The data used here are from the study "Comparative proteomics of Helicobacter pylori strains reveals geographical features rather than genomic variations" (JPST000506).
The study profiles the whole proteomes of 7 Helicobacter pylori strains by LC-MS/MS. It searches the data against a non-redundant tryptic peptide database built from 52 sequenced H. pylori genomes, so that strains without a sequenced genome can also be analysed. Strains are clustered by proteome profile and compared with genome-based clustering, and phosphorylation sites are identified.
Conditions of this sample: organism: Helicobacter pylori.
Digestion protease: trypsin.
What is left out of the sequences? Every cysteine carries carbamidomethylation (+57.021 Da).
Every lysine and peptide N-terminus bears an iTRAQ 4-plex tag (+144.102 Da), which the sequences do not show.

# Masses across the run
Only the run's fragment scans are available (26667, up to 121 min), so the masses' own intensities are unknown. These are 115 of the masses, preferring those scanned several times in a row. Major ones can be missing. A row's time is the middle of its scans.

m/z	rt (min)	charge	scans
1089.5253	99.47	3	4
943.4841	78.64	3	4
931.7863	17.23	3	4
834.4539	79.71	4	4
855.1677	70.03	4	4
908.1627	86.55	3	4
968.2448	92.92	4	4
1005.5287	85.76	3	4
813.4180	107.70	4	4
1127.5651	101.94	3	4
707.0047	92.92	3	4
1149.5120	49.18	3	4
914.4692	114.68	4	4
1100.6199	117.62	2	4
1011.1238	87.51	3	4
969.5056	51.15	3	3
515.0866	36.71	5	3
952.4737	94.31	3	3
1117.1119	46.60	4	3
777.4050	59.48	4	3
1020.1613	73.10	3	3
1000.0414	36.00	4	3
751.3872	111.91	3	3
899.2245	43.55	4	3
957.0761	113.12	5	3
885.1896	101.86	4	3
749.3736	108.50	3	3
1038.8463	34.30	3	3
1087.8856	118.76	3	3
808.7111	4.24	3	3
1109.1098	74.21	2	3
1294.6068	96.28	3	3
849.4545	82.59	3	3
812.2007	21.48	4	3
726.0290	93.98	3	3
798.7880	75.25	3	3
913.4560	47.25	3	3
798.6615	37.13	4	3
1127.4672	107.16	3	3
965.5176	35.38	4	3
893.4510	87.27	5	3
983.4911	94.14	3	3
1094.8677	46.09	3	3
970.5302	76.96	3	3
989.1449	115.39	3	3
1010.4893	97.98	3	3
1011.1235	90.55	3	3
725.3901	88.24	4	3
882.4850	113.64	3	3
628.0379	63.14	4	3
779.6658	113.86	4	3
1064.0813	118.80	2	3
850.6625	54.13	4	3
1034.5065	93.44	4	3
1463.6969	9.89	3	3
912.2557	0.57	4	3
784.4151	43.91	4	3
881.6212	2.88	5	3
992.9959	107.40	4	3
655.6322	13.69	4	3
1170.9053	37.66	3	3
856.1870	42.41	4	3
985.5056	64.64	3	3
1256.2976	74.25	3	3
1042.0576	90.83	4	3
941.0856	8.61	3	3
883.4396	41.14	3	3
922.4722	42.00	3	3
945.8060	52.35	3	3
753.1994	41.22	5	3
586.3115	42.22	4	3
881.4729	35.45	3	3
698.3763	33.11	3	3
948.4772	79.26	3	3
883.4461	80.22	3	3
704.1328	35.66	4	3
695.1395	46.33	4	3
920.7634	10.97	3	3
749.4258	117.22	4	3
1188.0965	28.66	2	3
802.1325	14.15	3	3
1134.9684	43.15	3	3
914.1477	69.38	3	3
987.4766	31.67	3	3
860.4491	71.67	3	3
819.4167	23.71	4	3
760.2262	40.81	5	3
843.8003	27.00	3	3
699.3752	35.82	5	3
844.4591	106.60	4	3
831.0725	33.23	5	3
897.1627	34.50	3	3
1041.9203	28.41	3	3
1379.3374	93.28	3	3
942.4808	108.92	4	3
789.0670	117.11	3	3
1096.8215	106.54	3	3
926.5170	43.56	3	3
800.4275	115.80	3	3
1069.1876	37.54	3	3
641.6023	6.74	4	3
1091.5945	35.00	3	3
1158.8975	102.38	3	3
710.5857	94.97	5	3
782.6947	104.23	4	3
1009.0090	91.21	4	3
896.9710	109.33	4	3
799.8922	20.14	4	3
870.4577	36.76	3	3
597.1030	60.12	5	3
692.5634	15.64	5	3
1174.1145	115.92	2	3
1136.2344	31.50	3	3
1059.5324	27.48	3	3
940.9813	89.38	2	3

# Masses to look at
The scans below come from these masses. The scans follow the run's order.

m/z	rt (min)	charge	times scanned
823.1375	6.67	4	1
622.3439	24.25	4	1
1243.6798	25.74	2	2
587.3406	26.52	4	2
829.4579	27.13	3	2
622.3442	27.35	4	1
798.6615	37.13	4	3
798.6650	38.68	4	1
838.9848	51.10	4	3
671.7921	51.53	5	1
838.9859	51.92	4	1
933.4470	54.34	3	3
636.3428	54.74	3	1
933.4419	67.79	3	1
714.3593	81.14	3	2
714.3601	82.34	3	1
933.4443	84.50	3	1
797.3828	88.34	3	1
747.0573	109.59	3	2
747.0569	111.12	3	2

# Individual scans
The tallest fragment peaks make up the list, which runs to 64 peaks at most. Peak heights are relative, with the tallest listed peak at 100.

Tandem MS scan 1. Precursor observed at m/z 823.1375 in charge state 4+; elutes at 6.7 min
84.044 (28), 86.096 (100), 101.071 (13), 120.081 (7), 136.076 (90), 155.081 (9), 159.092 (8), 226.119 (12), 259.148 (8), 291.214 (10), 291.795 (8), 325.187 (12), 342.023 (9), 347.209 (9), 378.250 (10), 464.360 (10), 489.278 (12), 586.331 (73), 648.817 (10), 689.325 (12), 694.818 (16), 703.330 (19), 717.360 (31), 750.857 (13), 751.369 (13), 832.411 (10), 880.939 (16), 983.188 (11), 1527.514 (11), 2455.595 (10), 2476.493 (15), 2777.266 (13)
Fragment assignments:
ion	m/z
imm(E-H2O)	84.04
imm(L/I)	86.10
imm(Q)	101.07
imm(F)	120.08
imm(Y)	136.08
internal PG	155.08
internal PGGL	325.19
y5	489.28
y6	586.33
b11-NH3++	694.82
b11++	703.33
Peptide call: YAPDEVHTFNSLLQYYDGEADMPGGLSR (prob. 0.60)

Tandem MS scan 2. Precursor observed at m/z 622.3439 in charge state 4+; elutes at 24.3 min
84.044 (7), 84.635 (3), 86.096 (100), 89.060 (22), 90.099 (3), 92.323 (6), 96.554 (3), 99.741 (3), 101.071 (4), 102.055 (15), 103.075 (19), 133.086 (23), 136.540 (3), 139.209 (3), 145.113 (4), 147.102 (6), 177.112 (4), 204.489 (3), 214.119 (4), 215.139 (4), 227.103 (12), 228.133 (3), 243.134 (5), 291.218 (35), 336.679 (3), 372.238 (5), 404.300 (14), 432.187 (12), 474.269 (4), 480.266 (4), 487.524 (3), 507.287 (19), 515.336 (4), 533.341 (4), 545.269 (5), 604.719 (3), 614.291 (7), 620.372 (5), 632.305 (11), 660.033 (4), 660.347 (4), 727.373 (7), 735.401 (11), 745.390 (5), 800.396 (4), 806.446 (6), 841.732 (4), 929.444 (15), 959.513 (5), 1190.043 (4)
Fragment assignments:
ion	m/z
imm(E-H2O)	84.04
imm(L/I)	86.10
imm(E)	102.06
internal NV	214.12
internal TL	215.14
internal PE	227.10
internal LN	228.13
internal LE	243.13
y1	291.22
y2	404.30
b3	432.19
y7++	480.27
y3-H2O	515.34
y3	533.34
b4	545.27
b5-H2O	614.29
b5	632.31
b6-H2O	727.37
b6	745.39
y13-NH3++	806.45
y7	959.51
Peptide call: DGDISILELNVTLPEAEELK (prob. 0.90)

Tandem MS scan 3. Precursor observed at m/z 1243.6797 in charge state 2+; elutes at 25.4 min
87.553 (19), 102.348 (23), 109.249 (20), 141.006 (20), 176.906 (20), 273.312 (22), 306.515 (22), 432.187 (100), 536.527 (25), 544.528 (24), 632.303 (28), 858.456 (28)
Fragment assignments:
ion	m/z
b3	432.19
b5	632.30
b7	858.46
Peptide call: DGDISILELNVTLPEAEELK (prob. 0.60)

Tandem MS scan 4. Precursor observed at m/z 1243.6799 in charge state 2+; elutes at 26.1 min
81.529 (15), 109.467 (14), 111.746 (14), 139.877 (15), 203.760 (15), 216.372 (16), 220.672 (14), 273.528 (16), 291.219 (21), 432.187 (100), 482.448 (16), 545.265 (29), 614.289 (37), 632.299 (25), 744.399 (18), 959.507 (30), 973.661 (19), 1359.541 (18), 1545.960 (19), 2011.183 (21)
The same neutral mass as scan 2, in a different charge state, but 2 min later. The peaks in common include that scan's b3, b4, b5, y1 and y7.
Fragment assignments:
ion	m/z
y1	291.22
b3	432.19
b4	545.27
b5-H2O	614.29
b5	632.30
y7	959.51
Peptide call: DGDISILELNVTLPEAEELK (prob. 0.90)

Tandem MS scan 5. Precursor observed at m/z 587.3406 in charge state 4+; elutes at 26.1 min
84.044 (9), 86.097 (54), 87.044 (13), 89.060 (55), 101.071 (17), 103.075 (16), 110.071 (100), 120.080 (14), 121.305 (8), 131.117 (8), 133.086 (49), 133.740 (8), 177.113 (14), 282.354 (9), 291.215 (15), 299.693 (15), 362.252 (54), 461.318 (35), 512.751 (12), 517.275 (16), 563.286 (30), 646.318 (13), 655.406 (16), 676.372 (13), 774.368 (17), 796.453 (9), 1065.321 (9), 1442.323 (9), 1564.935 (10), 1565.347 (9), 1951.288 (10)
Fragment assignments:
ion	m/z
imm(E-H2O)	84.04
imm(L/I)	86.10
imm(Q)	101.07
imm(H)	110.07
y1	291.22
y4++	299.69
y2	362.25
y3	461.32
b4	517.28
b9++	563.29
b5	646.32
y5	655.41
b11++	676.37
b6	774.37
Peptide call: GLSDEQIHTILQVLGHVAK (prob. 0.99)

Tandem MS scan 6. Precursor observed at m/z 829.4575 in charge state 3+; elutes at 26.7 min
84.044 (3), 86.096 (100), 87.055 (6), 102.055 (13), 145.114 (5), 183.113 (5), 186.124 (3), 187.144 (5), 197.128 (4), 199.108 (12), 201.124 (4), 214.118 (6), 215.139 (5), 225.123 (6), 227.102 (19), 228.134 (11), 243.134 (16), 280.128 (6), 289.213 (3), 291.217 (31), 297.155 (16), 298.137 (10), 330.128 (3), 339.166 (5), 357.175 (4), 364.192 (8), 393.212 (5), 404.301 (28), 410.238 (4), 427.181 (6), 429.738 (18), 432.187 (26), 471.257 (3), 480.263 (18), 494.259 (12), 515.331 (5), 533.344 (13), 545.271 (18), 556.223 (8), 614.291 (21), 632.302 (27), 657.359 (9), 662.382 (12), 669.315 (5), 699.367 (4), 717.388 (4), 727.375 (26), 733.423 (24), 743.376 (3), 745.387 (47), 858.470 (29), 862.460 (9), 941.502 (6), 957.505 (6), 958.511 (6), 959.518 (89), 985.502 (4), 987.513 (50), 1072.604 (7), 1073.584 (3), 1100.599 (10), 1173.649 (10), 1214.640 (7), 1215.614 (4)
The same neutral mass as scan 2, in a different charge state, but 2 min later. The peaks in common include scan 2's b4, b5, b6, y1, y2, y3, y7 and y7++.
Fragment assignments:
ion	m/z
imm(E-H2O)	84.04
imm(L/I)	86.10
imm(N)	87.06
imm(E)	102.06
internal IS-H2O	183.11
internal NV-CO	186.12
internal TL-CO	187.14
internal TL-H2O	197.13
internal PE-CO	199.11
internal IS	201.12
internal NV	214.12
internal TL	215.14
internal LE-H2O	225.12
internal PE	227.10
internal LN	228.13
internal LE	243.13
y1	291.22
internal EAE	330.13
internal ELN-H2O	339.17
internal ELN	357.18
y2	404.30
internal PEAE	427.18
b3	432.19
y7-H2O++	471.26
y7++	480.26
y3-H2O	515.33
y3	533.34
b4	545.27
internal PEAEE	556.22
b5-H2O	614.29
b5	632.30
y4	662.38
internal PEAEEL	669.32
a6	717.39
b6-H2O	727.38
y5	733.42
b6	745.39
b7	858.47
y6	862.46
y7-H2O	941.50
y7	959.52
b8	987.51
y8	1072.60
b9	1100.60
y9	1173.65
b10	1214.64
Peptide call: DGDISILELNVTLPEAEELK (prob. 0.99)

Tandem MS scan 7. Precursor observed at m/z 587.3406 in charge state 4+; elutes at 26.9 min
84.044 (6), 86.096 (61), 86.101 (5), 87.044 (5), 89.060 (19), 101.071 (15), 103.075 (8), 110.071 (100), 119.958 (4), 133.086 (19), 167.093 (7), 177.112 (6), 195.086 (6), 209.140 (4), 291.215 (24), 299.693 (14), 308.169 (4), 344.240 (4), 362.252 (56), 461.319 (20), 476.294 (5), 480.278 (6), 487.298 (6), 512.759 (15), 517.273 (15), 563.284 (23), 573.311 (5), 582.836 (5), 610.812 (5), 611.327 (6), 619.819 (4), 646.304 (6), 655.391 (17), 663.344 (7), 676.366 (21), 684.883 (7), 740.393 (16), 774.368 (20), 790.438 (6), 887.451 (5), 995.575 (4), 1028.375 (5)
The same precursor as scan 5. Recurring here: that scan's b6, b9++, b11++, y1, y2, y3, y4++ and y5.
Fragment assignments:
ion	m/z
imm(E-H2O)	84.04
imm(L/I)	86.10
imm(Q)	101.07
imm(H)	110.07
internal GH-CO	167.09
internal GH	195.09
y1	291.22
y4++	299.69
internal LGH	308.17
y2-H2O	344.24
y2	362.25
y3	461.32
y12+++	487.30
b8++	512.76
b4	517.27
b9++	563.28
parent-H2O++++	582.84
b10-H2O++	610.81
b10-NH3++	611.33
b10++	619.82
b5	646.30
y5	655.39
b11++	676.37
b12++	740.39
b6	774.37
b7	887.45
Peptide call: GLSDEQIHTILQVLGHVAK (prob. 0.99)

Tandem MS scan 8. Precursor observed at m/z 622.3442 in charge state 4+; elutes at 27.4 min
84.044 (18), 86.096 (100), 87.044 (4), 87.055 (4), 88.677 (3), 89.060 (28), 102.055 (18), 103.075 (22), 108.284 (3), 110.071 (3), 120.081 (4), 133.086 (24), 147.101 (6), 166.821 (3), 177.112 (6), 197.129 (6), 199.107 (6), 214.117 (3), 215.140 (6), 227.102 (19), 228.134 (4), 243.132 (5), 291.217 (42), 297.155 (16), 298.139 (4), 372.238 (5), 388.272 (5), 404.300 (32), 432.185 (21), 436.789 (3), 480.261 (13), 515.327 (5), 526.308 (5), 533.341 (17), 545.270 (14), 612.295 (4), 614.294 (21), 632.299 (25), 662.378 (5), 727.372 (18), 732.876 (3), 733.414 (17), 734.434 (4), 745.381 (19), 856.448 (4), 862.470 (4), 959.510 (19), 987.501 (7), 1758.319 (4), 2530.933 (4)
The same precursor as scan 2, but 3 min later. Recurring here: that scan's b4, b5, b6, y1, y2, y3, y7 and y7++.
Fragment assignments:
ion	m/z
imm(E-H2O)	84.04
imm(L/I)	86.10
imm(N)	87.06
imm(E)	102.06
internal TL-H2O	197.13
internal PE-CO	199.11
internal NV	214.12
internal TL	215.14
internal PE	227.10
internal LN	228.13
internal LE	243.13
y1	291.22
internal PEA	298.14
y2	404.30
b3	432.19
y7++	480.26
y3-H2O	515.33
y3	533.34
b4	545.27
b5-H2O	614.29
b5	632.30
y4	662.38
b6-H2O	727.37
y5	733.41
b6	745.38
y6	862.47
y7	959.51
b8	987.50
Peptide call: DGDISILELNVTLPEAEELK (prob. 0.99)

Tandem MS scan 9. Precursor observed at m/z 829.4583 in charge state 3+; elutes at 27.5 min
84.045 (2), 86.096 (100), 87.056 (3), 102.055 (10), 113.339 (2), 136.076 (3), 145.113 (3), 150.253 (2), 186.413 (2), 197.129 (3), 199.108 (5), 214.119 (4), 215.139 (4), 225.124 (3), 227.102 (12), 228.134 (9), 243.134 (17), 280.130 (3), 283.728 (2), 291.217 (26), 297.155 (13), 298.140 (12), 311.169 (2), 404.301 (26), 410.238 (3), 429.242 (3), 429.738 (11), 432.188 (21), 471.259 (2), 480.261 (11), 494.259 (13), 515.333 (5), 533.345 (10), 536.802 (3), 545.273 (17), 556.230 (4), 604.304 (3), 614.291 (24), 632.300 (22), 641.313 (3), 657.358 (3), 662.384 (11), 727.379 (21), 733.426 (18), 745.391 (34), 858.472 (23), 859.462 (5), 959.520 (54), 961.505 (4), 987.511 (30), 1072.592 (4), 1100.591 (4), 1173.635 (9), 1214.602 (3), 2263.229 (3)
Same precursor as scan 6. Shared peaks include that scan's y2, y3, y4, y5, y7, y7++, y8 and y9.
Fragment assignments:
ion	m/z
imm(E-H2O)	84.05
imm(L/I)	86.10
imm(N)	87.06
imm(E)	102.06
internal TL-H2O	197.13
internal PE-CO	199.11
internal NV	214.12
internal TL	215.14
internal LE-H2O	225.12
internal PE	227.10
internal LN	228.13
internal LE	243.13
internal PEA-H2O	280.13
y1	291.22
internal PEA	298.14
y2	404.30
b3	432.19
y7-H2O++	471.26
y7++	480.26
y3-H2O	515.33
y3	533.35
y8++	536.80
b4	545.27
internal PEAEE	556.23
a5	604.30
b5-H2O	614.29
b5	632.30
y4	662.38
b6-H2O	727.38
y5	733.43
b6	745.39
b7	858.47
y7	959.52
b8	987.51
y8	1072.59
b9	1100.59
y9	1173.64
Peptide call: DGDISILELNVTLPEAEELK (prob. 0.99)

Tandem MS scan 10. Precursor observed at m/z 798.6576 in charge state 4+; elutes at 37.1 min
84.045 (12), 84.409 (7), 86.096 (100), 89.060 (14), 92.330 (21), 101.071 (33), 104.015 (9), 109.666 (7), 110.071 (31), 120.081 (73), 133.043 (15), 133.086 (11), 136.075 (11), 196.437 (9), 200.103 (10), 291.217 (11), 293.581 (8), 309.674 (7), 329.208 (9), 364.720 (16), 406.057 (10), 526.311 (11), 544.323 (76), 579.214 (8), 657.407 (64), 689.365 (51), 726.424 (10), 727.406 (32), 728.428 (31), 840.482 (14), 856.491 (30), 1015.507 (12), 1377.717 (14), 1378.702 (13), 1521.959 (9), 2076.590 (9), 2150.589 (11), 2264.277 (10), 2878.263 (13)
Fragment assignments:
ion	m/z
imm(E-H2O)	84.05
imm(L/I)	86.10
imm(Q)	101.07
imm(H)	110.07
imm(F)	120.08
imm(C(cam))	133.04
internal AQ	200.10
b5-H2O	526.31
b5	544.32
b6	657.41
y12++	689.37
y6	727.41
b7	728.43
y7	840.48
b8	856.49
y12	1377.72
b12	1378.70
Peptide call: LGGTALAQCFSQLGEHPPDLDLPENLVR (prob. 0.90)

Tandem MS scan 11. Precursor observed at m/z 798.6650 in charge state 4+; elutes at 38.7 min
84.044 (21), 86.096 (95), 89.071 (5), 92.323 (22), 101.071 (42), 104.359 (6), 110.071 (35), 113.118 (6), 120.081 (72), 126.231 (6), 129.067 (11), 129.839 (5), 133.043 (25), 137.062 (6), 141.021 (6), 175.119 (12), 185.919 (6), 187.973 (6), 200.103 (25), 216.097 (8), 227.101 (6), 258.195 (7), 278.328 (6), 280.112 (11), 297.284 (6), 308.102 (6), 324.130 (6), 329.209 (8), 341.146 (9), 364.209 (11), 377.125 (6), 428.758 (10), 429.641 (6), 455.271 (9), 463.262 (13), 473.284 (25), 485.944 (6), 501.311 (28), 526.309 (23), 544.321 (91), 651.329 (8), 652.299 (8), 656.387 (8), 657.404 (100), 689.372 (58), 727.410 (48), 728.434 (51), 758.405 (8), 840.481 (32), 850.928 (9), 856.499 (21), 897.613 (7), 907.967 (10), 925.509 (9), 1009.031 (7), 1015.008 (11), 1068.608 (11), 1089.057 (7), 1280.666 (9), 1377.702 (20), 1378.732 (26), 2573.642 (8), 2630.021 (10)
Same precursor as scan 10, but 2 min later. The peaks in common include that scan's b5, b6, b7, b8, y6, y7 and y12++.
Fragment assignments:
ion	m/z
imm(E-H2O)	84.04
imm(L/I)	86.10
imm(Q)	101.07
imm(H)	110.07
imm(F)	120.08
imm(C(cam))	133.04
y1	175.12
internal AQ	200.10
internal SQ	216.10
internal PE	227.10
b1	258.20
internal GEH	324.13
internal PEN	341.15
y6++	364.21
b4-H2O	455.27
b4	473.28
y4	501.31
b5-H2O	526.31
b5	544.32
b6	657.40
y12++	689.37
y6	727.41
b7	728.43
y7	840.48
y15++	850.93
b8	856.50
b16++	907.97
y18++	1015.01
y9	1068.61
y11	1280.67
Peptide call: LGGTALAQCFSQLGEHPPDLDLPENLVR (prob. 0.99)

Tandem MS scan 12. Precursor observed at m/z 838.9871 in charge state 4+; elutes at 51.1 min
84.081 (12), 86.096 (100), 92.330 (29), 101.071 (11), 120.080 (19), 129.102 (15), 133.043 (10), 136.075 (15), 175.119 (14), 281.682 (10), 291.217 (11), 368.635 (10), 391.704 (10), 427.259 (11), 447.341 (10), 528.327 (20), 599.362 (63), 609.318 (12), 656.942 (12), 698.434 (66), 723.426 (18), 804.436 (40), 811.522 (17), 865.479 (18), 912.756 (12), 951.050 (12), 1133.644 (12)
Fragment assignments:
ion	m/z
imm(L/I)	86.10
y1	291.22
b4	528.33
b5	599.36
b6	698.43
y12++	723.43
y6	804.44
b7	811.52
y8	1133.64
Peptide call: GNLVAVISNGTAVLGLGNIGALAGKPVMEGK (prob. 0.90)

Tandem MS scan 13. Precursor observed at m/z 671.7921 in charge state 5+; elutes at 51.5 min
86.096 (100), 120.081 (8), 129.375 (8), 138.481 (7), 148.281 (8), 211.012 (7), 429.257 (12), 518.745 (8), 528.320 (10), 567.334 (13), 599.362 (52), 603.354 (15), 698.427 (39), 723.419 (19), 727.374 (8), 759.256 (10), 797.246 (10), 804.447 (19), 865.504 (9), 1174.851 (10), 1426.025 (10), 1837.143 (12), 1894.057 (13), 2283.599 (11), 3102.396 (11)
Fragment assignments:
ion	m/z
imm(L/I)	86.10
b3	429.26
b4	528.32
y8++	567.33
b5	599.36
b6	698.43
y12++	723.42
y6	804.45
y15++	865.50
Peptide call: GNLVAVISN[Deamidated]GTAVLGLGNIGALAGKPVMEGK with an M+1 precursor (prob. 0.75); or GNLVAVISNGTAVLGLGNIGALAGKPVMEGK with an M+2 precursor (prob. 0.10)
The 1 Da shift has two readings: isotope or deamidation.

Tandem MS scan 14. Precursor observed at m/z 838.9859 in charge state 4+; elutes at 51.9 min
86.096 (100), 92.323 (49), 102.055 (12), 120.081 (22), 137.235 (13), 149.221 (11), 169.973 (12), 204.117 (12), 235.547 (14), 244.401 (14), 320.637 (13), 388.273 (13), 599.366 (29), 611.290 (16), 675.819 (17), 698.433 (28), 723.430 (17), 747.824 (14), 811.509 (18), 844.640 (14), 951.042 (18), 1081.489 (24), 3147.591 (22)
Same precursor as scan 12. Shared peaks include that scan's b5, b6, b7 and y12++.
Fragment assignments:
ion	m/z
imm(L/I)	86.10
imm(E)	102.06
b5	599.37
b6	698.43
y12++	723.43
b7	811.51
Peptide call: GNLVAVISNGTAVLGLGNIGALAGKPVMEGK (prob. 0.60)

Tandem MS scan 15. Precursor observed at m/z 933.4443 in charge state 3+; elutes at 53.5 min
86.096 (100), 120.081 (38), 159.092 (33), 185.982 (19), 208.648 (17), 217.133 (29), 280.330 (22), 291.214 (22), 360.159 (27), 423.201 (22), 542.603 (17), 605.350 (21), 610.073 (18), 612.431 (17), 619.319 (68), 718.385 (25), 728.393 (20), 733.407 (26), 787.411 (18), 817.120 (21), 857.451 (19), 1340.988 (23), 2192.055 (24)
Fragment assignments:
ion	m/z
imm(L/I)	86.10
imm(F)	120.08
imm(W)	159.09
y1	291.21
b2	423.20
y3	605.35
b4	619.32
b5	718.39
y5	733.41
b6-H2O	787.41
Peptide call: DYPVVSIEDPFDQDDWGAWQK (prob. 0.90)

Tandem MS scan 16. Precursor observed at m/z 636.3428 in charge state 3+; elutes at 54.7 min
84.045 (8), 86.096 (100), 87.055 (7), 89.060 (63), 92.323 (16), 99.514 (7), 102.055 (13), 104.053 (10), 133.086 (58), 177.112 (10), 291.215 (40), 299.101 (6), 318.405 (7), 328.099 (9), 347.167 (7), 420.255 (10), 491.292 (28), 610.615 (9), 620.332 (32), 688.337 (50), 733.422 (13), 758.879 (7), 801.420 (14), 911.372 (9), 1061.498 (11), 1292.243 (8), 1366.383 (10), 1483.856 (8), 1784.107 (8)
Fragment assignments:
ion	m/z
imm(E-H2O)	84.05
imm(L/I)	86.10
imm(N)	87.06
imm(E)	102.06
imm(M)	104.05
y1	291.22
b2	347.17
y2	420.26
y3	491.29
y4	620.33
b5	688.34
y5	733.42
b6	801.42
b8	1061.50
Peptide call: SDLNNLMELLEAEK (prob. 0.99)

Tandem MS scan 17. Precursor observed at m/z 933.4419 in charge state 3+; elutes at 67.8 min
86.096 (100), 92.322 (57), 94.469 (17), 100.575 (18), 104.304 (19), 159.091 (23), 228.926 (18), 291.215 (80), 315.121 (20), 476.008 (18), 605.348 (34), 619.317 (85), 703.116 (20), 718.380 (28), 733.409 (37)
Same precursor as scan 15, but 14 min later. Shared peaks include scan 15's b4, b5, y1, y3 and y5.
Fragment assignments:
ion	m/z
imm(L/I)	86.10
imm(W)	159.09
y1	291.22
y3	605.35
b4	619.32
b5	718.38
y5	733.41
Peptide call: DYPVVSIEDPFDQDDWGAWQK (prob. 0.90)

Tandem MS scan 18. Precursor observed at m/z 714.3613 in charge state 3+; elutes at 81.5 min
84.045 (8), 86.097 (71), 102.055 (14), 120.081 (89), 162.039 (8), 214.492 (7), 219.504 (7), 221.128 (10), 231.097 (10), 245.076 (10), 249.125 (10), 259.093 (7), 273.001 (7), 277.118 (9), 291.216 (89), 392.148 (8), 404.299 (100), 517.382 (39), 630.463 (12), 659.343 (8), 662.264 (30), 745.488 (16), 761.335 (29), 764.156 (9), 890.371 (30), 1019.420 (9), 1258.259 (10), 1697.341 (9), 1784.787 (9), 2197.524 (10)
Fragment assignments:
ion	m/z
imm(E-H2O)	84.05
imm(L/I)	86.10
imm(E)	102.06
imm(F)	120.08
internal TF-CO	221.13
internal ET	231.10
internal ED	245.08
internal TF	249.13
internal EE	259.09
internal FE	277.12
y1	291.22
y2	404.30
y3	517.38
y4	630.46
b4	662.26
y5	745.49
b5	761.34
b6	890.37
b7	1019.42
Peptide call: NENCVEETFEDLLLK (prob. 0.99)

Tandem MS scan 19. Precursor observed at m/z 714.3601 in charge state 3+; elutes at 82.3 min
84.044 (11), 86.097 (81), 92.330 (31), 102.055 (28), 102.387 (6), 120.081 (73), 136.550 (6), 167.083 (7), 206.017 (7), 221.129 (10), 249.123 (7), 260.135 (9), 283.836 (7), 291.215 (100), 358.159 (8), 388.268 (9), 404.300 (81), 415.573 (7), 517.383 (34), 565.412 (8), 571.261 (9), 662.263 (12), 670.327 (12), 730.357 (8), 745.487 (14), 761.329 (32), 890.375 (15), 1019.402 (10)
The same precursor as scan 18. Shared peaks include scan 18's b4, b5, b6, b7, y1, y2, y3 and y5.
Fragment assignments:
ion	m/z
imm(E-H2O)	84.04
imm(L/I)	86.10
imm(E)	102.06
imm(F)	120.08
internal TF-CO	221.13
internal TF	249.12
y1	291.22
internal VEE	358.16
y2	404.30
y3	517.38
b4	662.26
y5	745.49
b5	761.33
b6	890.38
b7	1019.40
Peptide call: NENCVEETFEDLLLK (prob. 0.99)

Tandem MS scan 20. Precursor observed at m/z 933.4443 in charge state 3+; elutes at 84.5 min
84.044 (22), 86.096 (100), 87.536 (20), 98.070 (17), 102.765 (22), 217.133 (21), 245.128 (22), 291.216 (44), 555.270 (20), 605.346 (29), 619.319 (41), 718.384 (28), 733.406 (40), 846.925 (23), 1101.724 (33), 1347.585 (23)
Same precursor as scan 15, but 31 min later. The peaks in common include scan 15's b4, b5, y1, y3 and y5.
Fragment assignments:
ion	m/z
imm(E-H2O)	84.04
imm(L/I)	86.10
internal PF-CO	217.13
internal PF	245.13
y1	291.22
y3	605.35
b4	619.32
b5	718.38
y5	733.41
Peptide call: DYPVVSIEDPFDQDDWGAWQK (prob. 0.90)

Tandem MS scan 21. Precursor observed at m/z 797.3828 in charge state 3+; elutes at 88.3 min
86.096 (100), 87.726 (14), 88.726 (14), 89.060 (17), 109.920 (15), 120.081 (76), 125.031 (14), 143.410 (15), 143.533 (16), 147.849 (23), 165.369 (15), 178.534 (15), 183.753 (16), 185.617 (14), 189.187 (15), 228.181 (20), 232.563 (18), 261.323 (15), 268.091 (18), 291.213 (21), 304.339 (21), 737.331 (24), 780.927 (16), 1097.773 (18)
Fragment assignments: -
Peptide call: unknown

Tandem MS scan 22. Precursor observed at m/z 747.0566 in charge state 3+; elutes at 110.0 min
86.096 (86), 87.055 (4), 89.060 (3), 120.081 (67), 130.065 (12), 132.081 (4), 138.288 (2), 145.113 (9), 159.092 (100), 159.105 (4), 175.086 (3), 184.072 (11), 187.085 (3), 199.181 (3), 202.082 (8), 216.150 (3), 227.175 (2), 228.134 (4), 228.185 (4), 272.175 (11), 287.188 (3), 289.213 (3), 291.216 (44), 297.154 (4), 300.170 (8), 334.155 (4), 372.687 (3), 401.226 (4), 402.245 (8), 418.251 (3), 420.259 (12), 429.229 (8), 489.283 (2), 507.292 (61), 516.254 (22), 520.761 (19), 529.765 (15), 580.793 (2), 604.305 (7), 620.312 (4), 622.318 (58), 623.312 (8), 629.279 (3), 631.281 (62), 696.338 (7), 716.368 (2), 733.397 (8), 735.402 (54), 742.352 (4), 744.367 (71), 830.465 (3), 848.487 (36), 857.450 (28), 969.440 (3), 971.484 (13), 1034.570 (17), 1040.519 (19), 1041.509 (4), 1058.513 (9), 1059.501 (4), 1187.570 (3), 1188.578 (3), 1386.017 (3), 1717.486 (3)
Fragment assignments:
ion	m/z
imm(L/I)	86.10
imm(N)	87.06
imm(F)	120.08
imm(W)	159.09
internal NS-H2O	184.07
internal LL-CO	199.18
internal NS	202.08
b1	216.15
internal LL	227.18
internal LN	228.13
internal WL-CO	272.18
b2	287.19
y1	291.22
internal WL	300.17
internal FW	334.16
b3	401.23
y2-H2O	402.25
y2	420.26
y3-H2O	489.28
y3	507.29
b4	516.25
y4-H2O	604.31
y4	622.32
b5	631.28
a6	716.37
y5	735.40
b6	744.37
y6-H2O	830.47
y6	848.49
b7	857.45
b8	971.48
y7	1034.57
b9-H2O	1040.52
b9-NH3	1041.51
b9	1058.51
b10-H2O	1187.57
b10-NH3	1188.58
Peptide call: AANDDLLNSFWLLDSEK (prob. 0.99)

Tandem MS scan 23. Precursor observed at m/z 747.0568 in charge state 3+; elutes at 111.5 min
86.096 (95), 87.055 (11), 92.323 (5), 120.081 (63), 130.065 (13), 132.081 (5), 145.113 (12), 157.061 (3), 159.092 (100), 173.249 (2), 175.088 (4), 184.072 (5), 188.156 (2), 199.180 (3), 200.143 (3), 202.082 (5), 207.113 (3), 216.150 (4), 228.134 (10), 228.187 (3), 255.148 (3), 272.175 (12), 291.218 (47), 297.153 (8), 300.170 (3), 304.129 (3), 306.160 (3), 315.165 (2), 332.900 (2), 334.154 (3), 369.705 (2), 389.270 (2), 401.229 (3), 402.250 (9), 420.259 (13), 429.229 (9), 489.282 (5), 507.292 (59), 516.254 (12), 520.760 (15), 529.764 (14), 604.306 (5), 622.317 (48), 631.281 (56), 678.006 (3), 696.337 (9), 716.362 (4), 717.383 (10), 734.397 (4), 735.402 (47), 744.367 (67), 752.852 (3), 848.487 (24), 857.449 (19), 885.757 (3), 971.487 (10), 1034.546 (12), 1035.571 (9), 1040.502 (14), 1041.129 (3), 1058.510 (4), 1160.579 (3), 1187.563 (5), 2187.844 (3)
Same precursor as scan 22, but 2 min later. Recurring here: that scan's b7, b8, y1, y2, y3, y4, y5 and y6.
Fragment assignments:
ion	m/z
imm(L/I)	86.10
imm(N)	87.06
imm(F)	120.08
imm(W)	159.09
internal NS-H2O	184.07
internal NS	202.08
b1	216.15
internal LN	228.13
internal WL-CO	272.18
y1	291.22
internal WL	300.17
internal FW-CO	306.16
internal LNS	315.17
internal FW	334.15
b3	401.23
y2-H2O	402.25
y2	420.26
y3-H2O	489.28
y3	507.29
b4	516.25
y4-H2O	604.31
y4	622.32
b5	631.28
y5-H2O	717.38
y5	735.40
b6	744.37
y6	848.49
b7	857.45
b8	971.49
Peptide call: AANDDLLNSFWLLDSEK (prob. 0.99)

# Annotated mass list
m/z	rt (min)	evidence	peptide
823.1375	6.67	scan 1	YAPDEVHTFNSLLQYYDGEADMPGGLSR (uncertain)
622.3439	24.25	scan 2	DGDISILELNVTLPEAEELK
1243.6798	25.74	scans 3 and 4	DGDISILELNVTLPEAEELK
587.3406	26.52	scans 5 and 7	GLSDEQIHTILQVLGHVAK
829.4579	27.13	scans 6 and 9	DGDISILELNVTLPEAEELK
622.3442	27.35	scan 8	DGDISILELNVTLPEAEELK
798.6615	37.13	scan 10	LGGTALAQCFSQLGEHPPDLDLPENLVR
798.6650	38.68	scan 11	LGGTALAQCFSQLGEHPPDLDLPENLVR
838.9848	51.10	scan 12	GNLVAVISNGTAVLGLGNIGALAGKPVMEGK
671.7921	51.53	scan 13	GNLVAVISN[Deamidated]GTAVLGLGNIGALAGKPVMEGK with an M+1 precursor (uncertain)
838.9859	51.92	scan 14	GNLVAVISNGTAVLGLGNIGALAGKPVMEGK (uncertain)
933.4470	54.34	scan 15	DYPVVSIEDPFDQDDWGAWQK
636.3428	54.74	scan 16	SDLNNLMELLEAEK
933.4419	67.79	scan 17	DYPVVSIEDPFDQDDWGAWQK
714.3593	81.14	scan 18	NENCVEETFEDLLLK
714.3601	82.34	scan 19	NENCVEETFEDLLLK
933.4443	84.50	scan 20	DYPVVSIEDPFDQDDWGAWQK
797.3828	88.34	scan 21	unassigned
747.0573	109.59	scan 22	AANDDLLNSFWLLDSEK
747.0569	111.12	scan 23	AANDDLLNSFWLLDSEK